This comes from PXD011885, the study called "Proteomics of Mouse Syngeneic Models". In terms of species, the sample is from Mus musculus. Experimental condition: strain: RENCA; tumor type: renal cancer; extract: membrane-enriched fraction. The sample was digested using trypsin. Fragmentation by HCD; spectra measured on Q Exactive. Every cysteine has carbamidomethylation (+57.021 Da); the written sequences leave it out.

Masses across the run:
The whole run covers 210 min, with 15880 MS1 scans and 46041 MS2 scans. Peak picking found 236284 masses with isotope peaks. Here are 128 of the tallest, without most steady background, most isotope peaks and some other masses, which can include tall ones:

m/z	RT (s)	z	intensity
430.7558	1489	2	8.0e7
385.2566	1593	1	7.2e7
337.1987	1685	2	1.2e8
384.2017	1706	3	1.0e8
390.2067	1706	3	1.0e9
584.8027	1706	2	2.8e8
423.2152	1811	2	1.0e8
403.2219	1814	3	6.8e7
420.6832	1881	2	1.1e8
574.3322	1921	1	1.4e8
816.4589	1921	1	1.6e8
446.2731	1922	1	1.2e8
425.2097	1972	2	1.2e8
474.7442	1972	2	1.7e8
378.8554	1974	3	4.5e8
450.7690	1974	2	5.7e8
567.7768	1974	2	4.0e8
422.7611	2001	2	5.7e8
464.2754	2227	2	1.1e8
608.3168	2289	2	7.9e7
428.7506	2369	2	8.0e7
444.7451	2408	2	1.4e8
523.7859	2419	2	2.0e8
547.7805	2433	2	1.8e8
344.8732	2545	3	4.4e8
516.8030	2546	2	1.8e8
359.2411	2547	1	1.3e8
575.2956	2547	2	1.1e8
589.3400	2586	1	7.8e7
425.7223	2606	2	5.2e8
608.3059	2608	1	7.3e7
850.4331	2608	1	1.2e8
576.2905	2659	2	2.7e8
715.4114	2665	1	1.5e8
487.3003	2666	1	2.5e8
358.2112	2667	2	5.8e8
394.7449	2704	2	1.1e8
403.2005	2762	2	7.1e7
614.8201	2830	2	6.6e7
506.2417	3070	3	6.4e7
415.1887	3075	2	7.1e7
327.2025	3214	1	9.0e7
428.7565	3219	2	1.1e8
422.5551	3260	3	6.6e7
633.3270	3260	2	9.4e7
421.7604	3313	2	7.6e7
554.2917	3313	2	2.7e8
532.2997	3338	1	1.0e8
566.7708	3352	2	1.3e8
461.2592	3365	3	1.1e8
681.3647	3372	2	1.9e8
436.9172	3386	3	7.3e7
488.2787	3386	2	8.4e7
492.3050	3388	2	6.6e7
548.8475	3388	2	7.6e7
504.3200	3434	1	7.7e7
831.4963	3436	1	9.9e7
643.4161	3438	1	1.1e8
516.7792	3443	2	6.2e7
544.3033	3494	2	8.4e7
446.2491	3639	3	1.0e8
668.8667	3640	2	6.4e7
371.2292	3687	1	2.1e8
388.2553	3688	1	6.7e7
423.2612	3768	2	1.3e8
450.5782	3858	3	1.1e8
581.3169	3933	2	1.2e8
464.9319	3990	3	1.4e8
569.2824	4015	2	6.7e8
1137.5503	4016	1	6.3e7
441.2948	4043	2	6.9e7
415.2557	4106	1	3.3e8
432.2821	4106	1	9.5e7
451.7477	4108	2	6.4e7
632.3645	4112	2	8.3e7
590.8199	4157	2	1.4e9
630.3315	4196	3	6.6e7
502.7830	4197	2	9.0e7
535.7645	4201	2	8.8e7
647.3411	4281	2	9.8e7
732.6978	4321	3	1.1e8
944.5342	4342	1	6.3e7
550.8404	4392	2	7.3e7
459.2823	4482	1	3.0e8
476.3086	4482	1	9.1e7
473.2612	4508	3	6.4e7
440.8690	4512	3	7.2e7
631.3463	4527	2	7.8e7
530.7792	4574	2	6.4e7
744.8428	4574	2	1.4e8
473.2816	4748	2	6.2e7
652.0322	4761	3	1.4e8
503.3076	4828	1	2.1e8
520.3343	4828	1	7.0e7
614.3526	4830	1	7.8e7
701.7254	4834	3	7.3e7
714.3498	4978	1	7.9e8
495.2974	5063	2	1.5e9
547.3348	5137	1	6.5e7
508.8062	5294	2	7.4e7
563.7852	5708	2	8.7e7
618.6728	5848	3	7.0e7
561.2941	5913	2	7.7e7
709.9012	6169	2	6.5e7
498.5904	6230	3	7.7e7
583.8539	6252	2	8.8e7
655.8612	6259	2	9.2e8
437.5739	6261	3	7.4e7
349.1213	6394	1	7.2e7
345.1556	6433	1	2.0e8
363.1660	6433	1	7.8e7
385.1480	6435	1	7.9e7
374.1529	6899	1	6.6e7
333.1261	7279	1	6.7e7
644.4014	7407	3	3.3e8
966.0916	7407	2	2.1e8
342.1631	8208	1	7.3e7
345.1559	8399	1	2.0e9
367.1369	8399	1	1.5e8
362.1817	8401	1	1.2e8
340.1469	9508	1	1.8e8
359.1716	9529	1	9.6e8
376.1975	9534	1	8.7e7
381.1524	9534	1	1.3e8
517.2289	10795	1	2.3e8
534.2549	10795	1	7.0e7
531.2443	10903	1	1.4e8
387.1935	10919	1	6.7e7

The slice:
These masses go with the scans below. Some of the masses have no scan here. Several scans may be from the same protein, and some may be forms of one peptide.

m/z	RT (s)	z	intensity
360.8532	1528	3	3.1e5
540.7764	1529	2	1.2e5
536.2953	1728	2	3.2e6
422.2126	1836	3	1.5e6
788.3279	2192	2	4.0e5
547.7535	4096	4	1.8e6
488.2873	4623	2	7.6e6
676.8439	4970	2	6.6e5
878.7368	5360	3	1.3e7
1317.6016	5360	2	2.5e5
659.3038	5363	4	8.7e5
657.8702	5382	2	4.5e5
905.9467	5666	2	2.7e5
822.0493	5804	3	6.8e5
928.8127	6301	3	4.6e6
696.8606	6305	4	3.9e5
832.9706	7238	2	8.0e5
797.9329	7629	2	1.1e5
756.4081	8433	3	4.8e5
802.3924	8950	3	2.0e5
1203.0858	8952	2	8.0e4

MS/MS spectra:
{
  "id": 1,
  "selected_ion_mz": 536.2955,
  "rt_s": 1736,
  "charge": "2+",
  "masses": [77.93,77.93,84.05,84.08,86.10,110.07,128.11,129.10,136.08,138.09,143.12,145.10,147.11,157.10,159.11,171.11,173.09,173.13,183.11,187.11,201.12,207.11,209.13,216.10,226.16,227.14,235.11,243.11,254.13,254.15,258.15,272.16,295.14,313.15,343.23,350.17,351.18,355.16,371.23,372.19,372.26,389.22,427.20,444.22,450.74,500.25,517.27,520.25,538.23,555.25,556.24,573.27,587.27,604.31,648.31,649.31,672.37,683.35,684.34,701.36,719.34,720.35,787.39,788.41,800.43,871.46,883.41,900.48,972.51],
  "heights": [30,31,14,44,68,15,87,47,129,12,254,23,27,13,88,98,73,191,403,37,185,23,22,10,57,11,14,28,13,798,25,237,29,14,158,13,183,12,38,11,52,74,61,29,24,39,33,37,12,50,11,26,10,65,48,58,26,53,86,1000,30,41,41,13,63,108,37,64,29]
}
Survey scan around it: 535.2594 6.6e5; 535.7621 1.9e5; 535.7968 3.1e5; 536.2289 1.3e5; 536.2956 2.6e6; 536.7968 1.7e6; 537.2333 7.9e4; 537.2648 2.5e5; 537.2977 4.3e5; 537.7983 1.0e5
Peak labels: y1 +K = 147.11, y3 +NQ = 389.22, y4 +Q = 517.27, y5 +S = 604.31, y6 +P = 701.36, y6^2 = 351.18, y7 +V = 800.43, y8 +A = 871.46, y9 +T = 972.51, b2 +VT = 201.12, b3 +A = 272.16, b4 +V = 371.23, y1-H2O = 129.10, y2-NH3 = 258.15, y3-NH3 = 372.19, y4-NH3 = 500.25, y6-H2O = 683.35, y6-NH3 = 684.34, b2-H2O = 183.11, b3-H2O = 254.15, a2 = 173.13, a4 = 343.23, internal AV-CO = 143.12, internal TA-CO = 145.10, internal AV = 171.11, internal TA = 173.09, internal SQ = 216.10, internal QN = 243.11, internal PSQ-H2O = 295.14, internal PSQ = 313.15, internal PSQN = 427.20, internal PSQNQ = 555.25, immonium Q-NH3 = 84.05, immonium K-NH3 = 84.08
Rank 1: VTAVPSQNQK
Confidence in the match: very high, 99%
Protein: Transmembrane protein 214 (Tmem214, Q8BM55)

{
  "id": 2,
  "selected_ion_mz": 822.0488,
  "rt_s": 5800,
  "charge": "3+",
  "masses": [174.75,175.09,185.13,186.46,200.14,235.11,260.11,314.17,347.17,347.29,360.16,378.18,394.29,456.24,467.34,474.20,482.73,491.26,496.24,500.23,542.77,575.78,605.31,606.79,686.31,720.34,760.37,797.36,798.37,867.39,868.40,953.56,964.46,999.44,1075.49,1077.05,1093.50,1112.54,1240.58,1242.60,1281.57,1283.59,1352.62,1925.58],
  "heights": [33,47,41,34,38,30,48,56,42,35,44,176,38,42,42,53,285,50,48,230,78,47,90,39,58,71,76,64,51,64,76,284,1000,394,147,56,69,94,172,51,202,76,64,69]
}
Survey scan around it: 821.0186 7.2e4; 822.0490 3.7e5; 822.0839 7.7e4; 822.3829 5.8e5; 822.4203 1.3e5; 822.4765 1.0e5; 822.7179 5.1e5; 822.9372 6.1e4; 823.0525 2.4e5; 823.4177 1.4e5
Peak labels: y3 +CAK = 378.18, y4 +L = 491.26, y5 +N = 605.31, y6 +D = 720.34, y7 +F = 867.39, y8 +P = 964.46, y8^2 = 482.73, y9 +E = 1093.50, y11 +GM = 1281.57, y12 +A = 1352.62, b6 = 686.31, b9 +QAN = 999.44, b9^2 = 500.23, b10 +I = 1112.54, b12 +AG = 1240.58, y2-H2O = 200.14, y9-H2O = 1075.49, a2 = 175.09, internal IA = 185.13, internal AGM = 260.11, internal FAQ = 347.17, internal PFD = 360.16, internal PFDN = 474.20
Rank 1: MAFAQHQANIAGMEPFDNLCAK
Confidence in the match: very high, 99%
Protein: Chloride channel CLIC-like protein 1 (Clcc1, Q99LI2)

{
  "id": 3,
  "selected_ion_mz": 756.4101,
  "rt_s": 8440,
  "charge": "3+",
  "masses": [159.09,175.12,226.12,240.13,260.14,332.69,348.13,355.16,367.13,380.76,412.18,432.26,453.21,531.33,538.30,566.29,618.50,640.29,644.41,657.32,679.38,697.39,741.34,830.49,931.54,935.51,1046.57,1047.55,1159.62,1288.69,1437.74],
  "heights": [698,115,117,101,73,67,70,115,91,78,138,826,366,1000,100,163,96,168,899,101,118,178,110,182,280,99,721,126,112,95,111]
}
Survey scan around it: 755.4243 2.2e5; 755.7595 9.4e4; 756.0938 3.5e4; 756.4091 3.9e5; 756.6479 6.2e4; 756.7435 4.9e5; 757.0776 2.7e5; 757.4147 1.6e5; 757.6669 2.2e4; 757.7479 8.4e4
Peak labels: y1 +R = 175.12, y4 +GTV = 432.26, y5 +V = 531.33, y6 +L = 644.41, y7 +W = 830.49, y8 +T = 931.54, y9 +D = 1046.57, y10 +L = 1159.62, y11 +E = 1288.69, b8 = 697.39, b15 = 1437.74, b6-H2O = 453.21, b7-H2O = 566.29, b8-H2O = 679.38, internal PQ = 226.12, internal PQE = 355.16, internal GPQE = 412.18, immonium W = 159.09
Rank 1: EGLGGGLIGPQELDTWLVGTVR
Confidence in the match: high, 90%
Protein: Acyl-Coenzyme A binding domain containing 4 (Acbd4, Q80X94)

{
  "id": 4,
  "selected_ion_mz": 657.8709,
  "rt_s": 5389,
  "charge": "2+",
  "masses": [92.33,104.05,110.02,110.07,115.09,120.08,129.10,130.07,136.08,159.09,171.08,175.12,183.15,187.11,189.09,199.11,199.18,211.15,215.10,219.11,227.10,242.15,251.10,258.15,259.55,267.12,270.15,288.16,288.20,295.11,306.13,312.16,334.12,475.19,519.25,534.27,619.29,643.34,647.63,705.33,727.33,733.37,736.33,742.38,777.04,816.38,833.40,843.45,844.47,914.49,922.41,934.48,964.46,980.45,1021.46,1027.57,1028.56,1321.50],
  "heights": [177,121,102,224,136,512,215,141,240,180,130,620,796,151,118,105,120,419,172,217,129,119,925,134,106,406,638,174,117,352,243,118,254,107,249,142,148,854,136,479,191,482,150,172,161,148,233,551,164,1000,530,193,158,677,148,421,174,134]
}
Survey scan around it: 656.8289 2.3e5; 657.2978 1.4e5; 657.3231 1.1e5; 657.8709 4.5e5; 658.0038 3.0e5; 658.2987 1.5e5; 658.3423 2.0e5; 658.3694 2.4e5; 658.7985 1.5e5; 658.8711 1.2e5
Peak labels: y1 +R = 175.12, y5 = 643.34, y7 +SL = 843.45, y8 +A = 914.49, y9 +I = 1027.57, b2 +ST = 189.09, b3 +V = 288.16, b2-H2O = 171.08, b3-H2O = 270.15
Rank 1: STVIASLPELER
Confidence in the match: very high, 99%
Protein: Transmembrane protein 131 (Tmem131, O70472)

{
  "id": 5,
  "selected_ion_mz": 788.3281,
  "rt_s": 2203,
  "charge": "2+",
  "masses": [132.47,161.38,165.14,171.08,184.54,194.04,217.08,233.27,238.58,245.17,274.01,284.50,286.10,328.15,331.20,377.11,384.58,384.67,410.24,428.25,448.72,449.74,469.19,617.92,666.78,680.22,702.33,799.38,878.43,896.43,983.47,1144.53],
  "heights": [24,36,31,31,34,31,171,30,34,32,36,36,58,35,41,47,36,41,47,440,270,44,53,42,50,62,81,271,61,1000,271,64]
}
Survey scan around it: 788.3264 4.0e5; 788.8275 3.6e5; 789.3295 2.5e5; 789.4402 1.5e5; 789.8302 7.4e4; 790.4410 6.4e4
Peak labels: y3 +PSK = 331.20, y4 +P = 428.25, y7 +GGC = 702.33, y8 +P = 799.38, y9 +P = 896.43, y9^2 = 448.72, y10 +S = 983.47, b2 +TD = 217.08, b6 = 680.22, y4-H2O = 410.24, y9-H2O = 878.43, b3-H2O = 286.10, internal SEC = 377.11, internal PPGGC = 469.19
Rank 1: TDSECSPPGGCPPSK
Confidence in the match: very high, 99%
Protein: Chloride channel CLIC-like protein 1 (Clcc1, Q99LI2)

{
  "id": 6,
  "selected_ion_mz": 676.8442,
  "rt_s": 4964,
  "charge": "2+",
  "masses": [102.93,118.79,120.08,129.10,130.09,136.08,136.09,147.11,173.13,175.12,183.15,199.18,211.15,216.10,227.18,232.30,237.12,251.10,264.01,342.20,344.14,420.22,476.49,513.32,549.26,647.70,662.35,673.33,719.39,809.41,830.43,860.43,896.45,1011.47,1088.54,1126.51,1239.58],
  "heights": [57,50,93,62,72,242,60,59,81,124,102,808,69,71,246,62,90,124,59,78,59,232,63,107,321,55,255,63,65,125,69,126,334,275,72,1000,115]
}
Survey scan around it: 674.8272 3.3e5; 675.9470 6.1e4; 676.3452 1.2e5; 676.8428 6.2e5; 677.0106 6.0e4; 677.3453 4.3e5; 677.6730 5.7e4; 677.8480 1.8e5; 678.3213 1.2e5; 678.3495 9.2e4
Peak labels: y1 +R = 175.12, y4 +GTS = 420.22, y5 +E = 549.26, y6 +I = 662.35, y7 +F = 809.41, y8 +S = 896.45, y9 +D = 1011.47, y10 +D = 1126.51, y11 +L = 1239.58, b2 +IL = 227.18, b3 +D = 342.20, a2 = 199.18, internal LDD = 344.14, immonium F = 120.08
Rank 1: ILDDSFIEGTSR
Confidence in the match: very high, 99%
Protein: Palmitoyltransferase ZDHHC6 (Zdhhc6, Q9CPV7)

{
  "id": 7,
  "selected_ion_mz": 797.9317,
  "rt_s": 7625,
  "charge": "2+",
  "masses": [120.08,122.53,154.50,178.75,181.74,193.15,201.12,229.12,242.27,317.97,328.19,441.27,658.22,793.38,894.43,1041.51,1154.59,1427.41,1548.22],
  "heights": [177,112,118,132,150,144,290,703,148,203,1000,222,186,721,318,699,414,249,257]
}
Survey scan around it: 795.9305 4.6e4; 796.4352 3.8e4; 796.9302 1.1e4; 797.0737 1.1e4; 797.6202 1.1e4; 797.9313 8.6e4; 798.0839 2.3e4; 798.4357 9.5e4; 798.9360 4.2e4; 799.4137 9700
Peak labels: y7 = 793.38, y8 +T = 894.43, y9 +F = 1041.51, y10 +L = 1154.59, b2 +DI = 229.12, b3 +V = 328.19, b4 +I = 441.27, a2 = 201.12, immonium F = 120.08
Rank 1: DIVILFTPDFTASR
Confidence in the match: high, 90%
Protein: Transmembrane protein 131 (Tmem131, O70472)

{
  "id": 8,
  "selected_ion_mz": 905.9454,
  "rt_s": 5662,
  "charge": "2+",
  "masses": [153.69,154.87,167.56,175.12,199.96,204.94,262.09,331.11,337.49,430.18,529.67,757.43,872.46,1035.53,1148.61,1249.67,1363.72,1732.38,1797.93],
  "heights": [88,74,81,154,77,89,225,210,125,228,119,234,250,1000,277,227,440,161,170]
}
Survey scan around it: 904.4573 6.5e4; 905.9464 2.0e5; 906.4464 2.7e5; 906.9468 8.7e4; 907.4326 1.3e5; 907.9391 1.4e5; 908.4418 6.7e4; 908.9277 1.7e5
Peak labels: y1 +R = 175.12, y7 = 757.43, y8 +D = 872.46, y9 +Y = 1035.53, y10 +I = 1148.61, y11 +T = 1249.67, y12 +N = 1363.72, b2 +CT = 262.09, b3-H2O = 331.11, b4-H2O = 430.18
Rank 1: CTSVNTIYDNAVQGLR
Confidence in the match: very high, 99%
Protein: Leucine-rich repeat-containing protein 59 (Lrrc59, Q922Q8)

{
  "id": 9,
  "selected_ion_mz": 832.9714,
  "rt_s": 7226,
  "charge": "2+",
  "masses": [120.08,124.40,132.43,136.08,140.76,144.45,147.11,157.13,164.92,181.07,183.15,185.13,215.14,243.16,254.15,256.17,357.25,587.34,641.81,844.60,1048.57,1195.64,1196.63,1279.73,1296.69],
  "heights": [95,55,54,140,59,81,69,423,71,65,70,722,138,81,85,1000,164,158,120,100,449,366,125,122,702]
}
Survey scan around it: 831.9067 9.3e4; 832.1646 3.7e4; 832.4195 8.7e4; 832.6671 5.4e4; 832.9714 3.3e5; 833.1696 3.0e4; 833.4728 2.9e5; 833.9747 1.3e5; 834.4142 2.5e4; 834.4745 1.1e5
Peak labels: y1 +K = 147.11, y3 +PL = 357.25, y5 +TE = 587.34, y9 = 1048.57, y10 +F = 1195.64, y11 +T = 1296.69, b2 +AL = 185.13, b3 +A = 256.17, a2 = 157.13, internal IT = 215.14, immonium F = 120.08
Rank 1: ALAITFTNFVTEPLK
Confidence in the match: very high, 99%
Protein: Chloride channel CLIC-like protein 1 (Clcc1, Q99LI2)

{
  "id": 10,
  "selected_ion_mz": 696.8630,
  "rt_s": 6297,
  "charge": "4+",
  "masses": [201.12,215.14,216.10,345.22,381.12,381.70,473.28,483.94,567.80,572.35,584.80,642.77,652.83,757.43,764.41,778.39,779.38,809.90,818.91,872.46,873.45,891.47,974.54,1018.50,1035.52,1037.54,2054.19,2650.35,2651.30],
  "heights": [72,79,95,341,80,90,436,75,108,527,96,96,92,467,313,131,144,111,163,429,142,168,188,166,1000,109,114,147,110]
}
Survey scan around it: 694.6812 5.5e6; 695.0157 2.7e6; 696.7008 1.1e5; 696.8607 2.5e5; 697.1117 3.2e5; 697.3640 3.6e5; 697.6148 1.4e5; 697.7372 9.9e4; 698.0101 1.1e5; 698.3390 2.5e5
Compared with scan 8, this peptide measures about 973.55 Da heavier. Recurring here: scan 8's y7, y8 and y9.
Peak labels: y3 +GLR = 345.22, y4 +Q = 473.28, y5 +V = 572.35, y7 +NA = 757.43, y8 +D = 872.46, y9 +Y = 1035.52, b2 +VT = 201.12, b7 = 764.41, b9 +PL = 974.54, b10^2 +C = 567.80, b15^2 = 818.91, y9-NH3 = 1018.50, b12-H2O^2 = 652.83, b15-H2O^2 = 809.90, internal TI = 215.14, internal NT = 216.10
Rank 1: VTGLHQQPLCTSVNTIYDNAVQGLR
Confidence in the match: high, 90%
Protein: Leucine-rich repeat-containing protein 59 (Lrrc59, Q922Q8)

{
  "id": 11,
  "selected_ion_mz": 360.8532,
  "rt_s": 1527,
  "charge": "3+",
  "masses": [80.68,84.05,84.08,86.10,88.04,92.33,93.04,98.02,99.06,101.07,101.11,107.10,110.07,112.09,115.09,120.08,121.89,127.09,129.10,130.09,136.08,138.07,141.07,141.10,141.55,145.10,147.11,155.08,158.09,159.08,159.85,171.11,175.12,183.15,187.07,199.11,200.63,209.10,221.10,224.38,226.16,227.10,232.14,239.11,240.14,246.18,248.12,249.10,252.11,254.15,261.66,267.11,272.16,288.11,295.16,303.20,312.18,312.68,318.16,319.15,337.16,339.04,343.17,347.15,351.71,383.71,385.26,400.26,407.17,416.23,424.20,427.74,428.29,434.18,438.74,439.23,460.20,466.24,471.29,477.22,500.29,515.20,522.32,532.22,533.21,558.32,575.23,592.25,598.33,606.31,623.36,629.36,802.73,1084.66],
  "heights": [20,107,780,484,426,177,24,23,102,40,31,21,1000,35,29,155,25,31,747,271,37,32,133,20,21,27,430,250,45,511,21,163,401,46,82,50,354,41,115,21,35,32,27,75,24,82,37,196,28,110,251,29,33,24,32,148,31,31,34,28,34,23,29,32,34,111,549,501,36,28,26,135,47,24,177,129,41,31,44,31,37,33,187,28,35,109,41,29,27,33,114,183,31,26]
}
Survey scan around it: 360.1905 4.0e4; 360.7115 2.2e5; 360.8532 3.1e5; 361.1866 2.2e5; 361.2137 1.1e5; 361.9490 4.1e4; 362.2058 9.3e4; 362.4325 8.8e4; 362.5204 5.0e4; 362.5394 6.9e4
Peak labels: y1 +K = 147.11, y2 +V = 246.18, y3 +G = 303.20, y4 +P = 400.26, y4^2 = 200.63, y5 +A = 471.29, y6 +S = 558.32, y7 +A = 629.36, y8^2 +H = 383.71, b2 +DA = 187.07, y1-H2O = 129.10, y1-NH3 = 130.09, y9-H2O^2 = 438.74, y9-NH3^2 = 439.23, b4-H2O = 434.18, b6-H2O = 592.25, a1 = 88.04, a2 = 159.08, internal PGV = 254.15, internal AQH = 337.16, internal QHAS = 424.20, immonium Q-NH3 = 84.05, immonium K-NH3 = 84.08, immonium Q = 101.07, immonium K = 101.11, immonium H = 110.07
Rank 1: DAQHASAPGVK
Confidence in the match: very high, 99%
Protein: RNA-binding protein 28 (Rbm28, Q8CGC6)

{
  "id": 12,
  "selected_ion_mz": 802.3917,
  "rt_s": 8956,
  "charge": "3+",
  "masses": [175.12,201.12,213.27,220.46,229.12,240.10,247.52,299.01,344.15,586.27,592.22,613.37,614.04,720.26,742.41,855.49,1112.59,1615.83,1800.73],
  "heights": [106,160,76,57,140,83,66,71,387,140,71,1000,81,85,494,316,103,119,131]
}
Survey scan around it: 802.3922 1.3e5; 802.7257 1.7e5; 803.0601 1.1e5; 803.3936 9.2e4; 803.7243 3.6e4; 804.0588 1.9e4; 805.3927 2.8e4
Peak labels: y1 +R = 175.12, y5 = 613.37, y6 +E = 742.41, y7 +L = 855.49, y9 +EQ = 1112.59, b2 +DL = 229.12, b3 +D = 344.15, b5 +LE = 586.27, a2 = 201.12
Rank 1: DLDLEVFCDSVEQLEPELVR
Confidence in the match: high, 90%
Protein: Acyl-Coenzyme A binding domain containing 4 (Acbd4, Q80X94)

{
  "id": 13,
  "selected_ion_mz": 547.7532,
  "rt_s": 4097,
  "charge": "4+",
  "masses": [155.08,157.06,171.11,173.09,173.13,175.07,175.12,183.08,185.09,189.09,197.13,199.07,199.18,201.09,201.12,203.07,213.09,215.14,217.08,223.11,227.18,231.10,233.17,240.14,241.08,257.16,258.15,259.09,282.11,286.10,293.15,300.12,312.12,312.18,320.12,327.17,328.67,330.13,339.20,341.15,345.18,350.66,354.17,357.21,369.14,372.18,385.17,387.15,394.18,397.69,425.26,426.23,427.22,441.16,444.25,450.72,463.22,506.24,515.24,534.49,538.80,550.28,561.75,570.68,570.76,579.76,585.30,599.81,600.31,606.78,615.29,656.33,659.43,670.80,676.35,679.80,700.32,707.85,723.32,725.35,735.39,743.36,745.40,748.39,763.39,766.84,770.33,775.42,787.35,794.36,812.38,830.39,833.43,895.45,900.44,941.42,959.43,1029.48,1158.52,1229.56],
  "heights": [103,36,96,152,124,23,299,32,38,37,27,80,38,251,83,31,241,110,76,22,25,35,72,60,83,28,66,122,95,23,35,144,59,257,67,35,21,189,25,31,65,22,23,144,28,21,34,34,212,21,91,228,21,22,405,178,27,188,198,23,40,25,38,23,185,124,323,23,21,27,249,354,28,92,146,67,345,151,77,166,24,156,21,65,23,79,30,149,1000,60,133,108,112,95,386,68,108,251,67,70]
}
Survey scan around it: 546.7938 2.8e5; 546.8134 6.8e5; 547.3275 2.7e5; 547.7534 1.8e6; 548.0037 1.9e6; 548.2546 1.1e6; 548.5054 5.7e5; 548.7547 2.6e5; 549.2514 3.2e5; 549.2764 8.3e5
Peak labels: y1 +R = 175.12, y2 +H = 312.18, y3 +L = 425.26, y4 +C = 585.30, y4^2 = 293.15, y5 +D = 700.32, y5^2 = 350.66, y6 +S = 787.35, y6^2 = 394.18, y7 +L = 900.44, y7^2 = 450.72, y8 +E = 1029.48, y8^2 = 515.24, y9 +E = 1158.52, y9^2 = 579.76, y10 +A = 1229.56, y10^2 = 615.29, y11^2 +E = 679.80, y12^2 +S = 723.32, y13^2 +S = 766.84, b2 +KE = 258.15, b3 +V = 357.21, b4 +S = 444.25, b6 +PD = 656.33, b6^2 = 328.67, b7 +S = 743.36, b8 +S = 830.39, b9 +E = 959.43, y6-NH3 = 770.33, y6-H2O^2 = 385.17, y8-H2O^2 = 506.24, y9-H2O^2 = 570.76, y11-H2O^2 = 670.80, b2-H2O = 240.14, b3-H2O = 339.20, b4-H2O = 426.23, b4-NH3 = 427.22, b7-H2O = 725.35, b8-H2O = 812.38, b9-H2O = 941.42, internal SS-H2O = 157.06, internal EA-CO = 173.09, internal LS-CO = 173.13, internal SS = 175.07, internal EA-H2O = 183.08, internal SP = 185.09, internal SE-CO = 189.09, internal SE-H2O = 199.07, internal EA = 201.09, internal LS = 201.12, internal DS = 203.07, internal PD = 213.09, internal SE = 217.08, internal EE-CO = 231.10, internal EE-H2O = 241.08, internal EE = 259.09, internal SPD-H2O = 282.11, internal SPD = 300.12, internal EAE-H2O = 312.12, internal EAE = 330.13, internal EEL-H2O = 354.17, internal EEL = 372.18, internal SPDS = 387.15
Rank 1: KEVSPDSSEAEELSDCLHR
Confidence in the match: very high, 99%
Protein: Chloride channel CLIC-like protein 1 (Clcc1, Q99LI2)

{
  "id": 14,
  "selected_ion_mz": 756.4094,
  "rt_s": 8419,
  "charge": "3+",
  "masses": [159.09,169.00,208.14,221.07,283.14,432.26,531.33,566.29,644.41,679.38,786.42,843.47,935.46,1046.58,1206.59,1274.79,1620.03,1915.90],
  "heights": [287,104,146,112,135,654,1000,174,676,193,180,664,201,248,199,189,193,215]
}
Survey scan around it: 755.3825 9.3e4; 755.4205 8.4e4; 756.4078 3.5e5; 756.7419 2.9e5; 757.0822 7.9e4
Same precursor as scan 3 and at about the same time. Shared peaks include scan 3's y4, y5, y6 and y9.
Peak labels: y4 = 432.26, y5 +V = 531.33, y6 +L = 644.41, y9 +DTW = 1046.58, b7-H2O = 566.29, b8-H2O = 679.38, internal GPQ = 283.14, immonium W = 159.09
Rank 1: EGLGGGLIGPQELDTWLVGTVR
Confidence in the match: low, 60%
Also possible: other (low, 40%)
Protein: Acyl-Coenzyme A binding domain containing 4 (Acbd4, Q80X94), if the peptide is right

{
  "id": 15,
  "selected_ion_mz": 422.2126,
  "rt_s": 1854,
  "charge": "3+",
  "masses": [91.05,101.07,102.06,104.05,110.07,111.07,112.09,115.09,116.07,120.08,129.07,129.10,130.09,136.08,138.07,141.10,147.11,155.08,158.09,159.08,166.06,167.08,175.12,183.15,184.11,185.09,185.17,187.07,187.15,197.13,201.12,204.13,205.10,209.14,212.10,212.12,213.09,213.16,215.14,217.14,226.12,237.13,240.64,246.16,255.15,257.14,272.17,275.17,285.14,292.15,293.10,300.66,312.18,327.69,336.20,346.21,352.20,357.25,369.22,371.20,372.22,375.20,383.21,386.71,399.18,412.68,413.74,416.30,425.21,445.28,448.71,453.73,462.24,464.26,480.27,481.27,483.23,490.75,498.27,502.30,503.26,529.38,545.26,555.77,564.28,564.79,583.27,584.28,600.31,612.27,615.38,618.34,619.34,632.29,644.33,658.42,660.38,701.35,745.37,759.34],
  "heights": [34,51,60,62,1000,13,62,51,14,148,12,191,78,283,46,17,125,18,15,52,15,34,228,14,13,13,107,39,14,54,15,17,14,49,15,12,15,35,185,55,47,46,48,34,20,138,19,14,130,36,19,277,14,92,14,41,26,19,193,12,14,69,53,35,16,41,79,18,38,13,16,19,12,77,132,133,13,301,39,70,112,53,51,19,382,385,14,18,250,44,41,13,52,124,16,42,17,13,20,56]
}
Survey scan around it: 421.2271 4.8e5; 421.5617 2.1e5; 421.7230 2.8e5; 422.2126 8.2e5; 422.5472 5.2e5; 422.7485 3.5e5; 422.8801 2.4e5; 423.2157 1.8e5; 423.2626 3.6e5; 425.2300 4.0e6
Peak labels: y1 +R = 175.12, y2 +P = 272.17, y3 +P = 369.22, y4 +E = 498.27, y5^2 +R = 327.69, y9^2 = 490.75, y10^2 +F = 564.28, b2 +HF = 285.14, b4 +GG = 399.18, b8^2 = 448.71, y1-NH3 = 158.09, y2-NH3 = 255.15, y3-NH3 = 352.20, y7-NH3^2 = 425.21, y8-NH3^2 = 453.73, y10-NH3^2 = 555.77, a2 = 257.14, internal GGP = 212.10, immonium E = 102.06, immonium H = 110.07, immonium R-NH3 = 112.09, immonium F = 120.08, y10^2 isotope = 564.79
Rank 1: HFGGPDREPPR
Confidence in the match: very high, 99%
Protein: Chloride channel CLIC-like protein 1 (Clcc1, Q99LI2)
Likely co-fragmented peptide: HVVQPGYPAHR, 3+, precursor 420.89. Ions: b2 = 237.13, y2 = 312.18, b3 = 336.20, b4 = 464.26, y4 = 480.27, b6 = 618.34

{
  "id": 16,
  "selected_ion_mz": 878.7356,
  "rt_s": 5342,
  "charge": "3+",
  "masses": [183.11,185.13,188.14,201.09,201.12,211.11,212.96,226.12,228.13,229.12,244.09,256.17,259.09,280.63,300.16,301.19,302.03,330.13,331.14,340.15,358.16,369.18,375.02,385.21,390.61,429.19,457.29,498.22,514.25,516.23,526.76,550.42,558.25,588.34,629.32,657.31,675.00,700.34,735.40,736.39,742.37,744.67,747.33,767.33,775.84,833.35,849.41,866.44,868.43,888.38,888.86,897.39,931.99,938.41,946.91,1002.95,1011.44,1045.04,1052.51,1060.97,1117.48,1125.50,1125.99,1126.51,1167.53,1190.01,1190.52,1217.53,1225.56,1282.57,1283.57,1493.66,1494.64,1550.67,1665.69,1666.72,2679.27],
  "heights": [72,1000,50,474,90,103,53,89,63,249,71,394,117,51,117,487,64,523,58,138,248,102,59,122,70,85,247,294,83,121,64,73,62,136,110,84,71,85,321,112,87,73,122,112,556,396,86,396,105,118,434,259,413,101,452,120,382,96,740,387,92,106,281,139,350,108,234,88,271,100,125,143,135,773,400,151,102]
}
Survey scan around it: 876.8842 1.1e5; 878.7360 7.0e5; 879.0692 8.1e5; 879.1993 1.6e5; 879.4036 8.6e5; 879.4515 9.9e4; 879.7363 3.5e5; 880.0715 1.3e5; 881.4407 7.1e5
Peak labels: y3 +PGK = 301.19, y4 +R = 457.29, y5 +M = 588.34, y6 +F = 735.40, y7 +M = 866.44, y9 +GE = 1052.51, y9^2 = 526.76, y10 +D = 1167.53, y11 +D = 1282.57, y13 +PN = 1493.66, y13^2 = 747.33, y14 +G = 1550.67, y14^2 = 775.84, y15 +D = 1665.69, y15^2 = 833.35, y16^2 +Q = 897.39, y17^2 +V = 946.91, y18^2 +E = 1011.44, y19^2 +V = 1060.97, y20^2 +E = 1125.50, y21^2 +E = 1190.01, b2 +AL = 185.13, b3 +A = 256.17, b4 +E = 385.21, b5 +E = 514.25, b7 +VE = 742.37, y7-NH3 = 849.41, y14-NH3^2 = 767.33, y16-H2O^2 = 888.38, y16-NH3^2 = 888.86, y17-NH3^2 = 938.41, internal AE = 201.09, internal EV-CO = 201.12, internal EV-H2O = 211.11, internal VQ = 228.13, internal EV = 229.12, internal QD = 244.09, internal EE = 259.09, internal AEE = 330.13, internal EEV-H2O = 340.15, internal EEV = 358.16, y21^2 isotope = 1190.52, y11 isotope = 1283.57
Rank 1: ALAEEVEVQDGPNDDGEMFMRPGK
Confidence in the match: very high, 99%
Protein: Cytochrome c1, heme protein, mitochondrial (Cyc1, Q9D0M3)

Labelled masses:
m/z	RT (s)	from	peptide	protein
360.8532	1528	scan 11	DAQHASAPGVK	Rbm28
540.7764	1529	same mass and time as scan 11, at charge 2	DAQHASAPGVK	Rbm28
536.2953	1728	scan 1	VTAVPSQNQK	Tmem214
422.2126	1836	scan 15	HFGGPDREPPR	Clcc1
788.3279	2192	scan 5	TDSECSPPGGCPPSK	Clcc1
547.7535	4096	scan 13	KEVSPDSSEAEELSDCLHR	Clcc1
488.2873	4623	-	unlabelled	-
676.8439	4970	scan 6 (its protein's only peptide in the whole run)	ILDDSFIEGTSR	Zdhhc6 (rests on one peptide)
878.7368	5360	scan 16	ALAEEVEVQDGPNDDGEMFMRPGK	Cyc1
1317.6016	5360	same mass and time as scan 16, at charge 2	ALAEEVEVQDGPNDDGEMFMRPGK	Cyc1
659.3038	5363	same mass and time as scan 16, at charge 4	ALAEEVEVQDGPNDDGEMFMRPGK	Cyc1
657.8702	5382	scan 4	STVIASLPELER	Tmem131
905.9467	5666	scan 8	CTSVNTIYDNAVQGLR	Lrrc59
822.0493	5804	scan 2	MAFAQHQANIAGMEPFDNLCAK	Clcc1
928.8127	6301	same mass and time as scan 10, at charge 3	VTGLHQQPLCTSVNTIYDNAVQGLR	Lrrc59
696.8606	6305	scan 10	VTGLHQQPLCTSVNTIYDNAVQGLR	Lrrc59
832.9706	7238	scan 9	ALAITFTNFVTEPLK	Clcc1
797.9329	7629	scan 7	DIVILFTPDFTASR	Tmem131
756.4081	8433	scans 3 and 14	EGLGGGLIGPQELDTWLVGTVR	Acbd4
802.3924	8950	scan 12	DLDLEVFCDSVEQLEPELVR	Acbd4
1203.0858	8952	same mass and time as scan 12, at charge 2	DLDLEVFCDSVEQLEPELVR	Acbd4

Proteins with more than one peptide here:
- Scans 2, 5, 9, 13 and 15: 5 peptides of Chloride channel CLIC-like protein 1 (Clcc1, Q99LI2). These scans cover residues 52-70, 235-256, 299-313, 362-372 and 508-522 of its 539 residues.
- Scans 3 and 12: 2 peptides of Acyl-Coenzyme A binding domain containing 4 (Acbd4, Q80X94). These scans cover residues 172-191 and 244-265 of its 329 residues. Scan 14 may belong here too.
- Scans 4 and 7: 2 peptides of Transmembrane protein 131 (Tmem131, O70472). These scans cover residues 600-611 and 1061-1074 of its 1877 residues.
- Scans 8 and 10: 2 peptides of Leucine-rich repeat-containing protein 59 (Lrrc59, Q922Q8). These scans cover residues 268-292 of its 307 residues.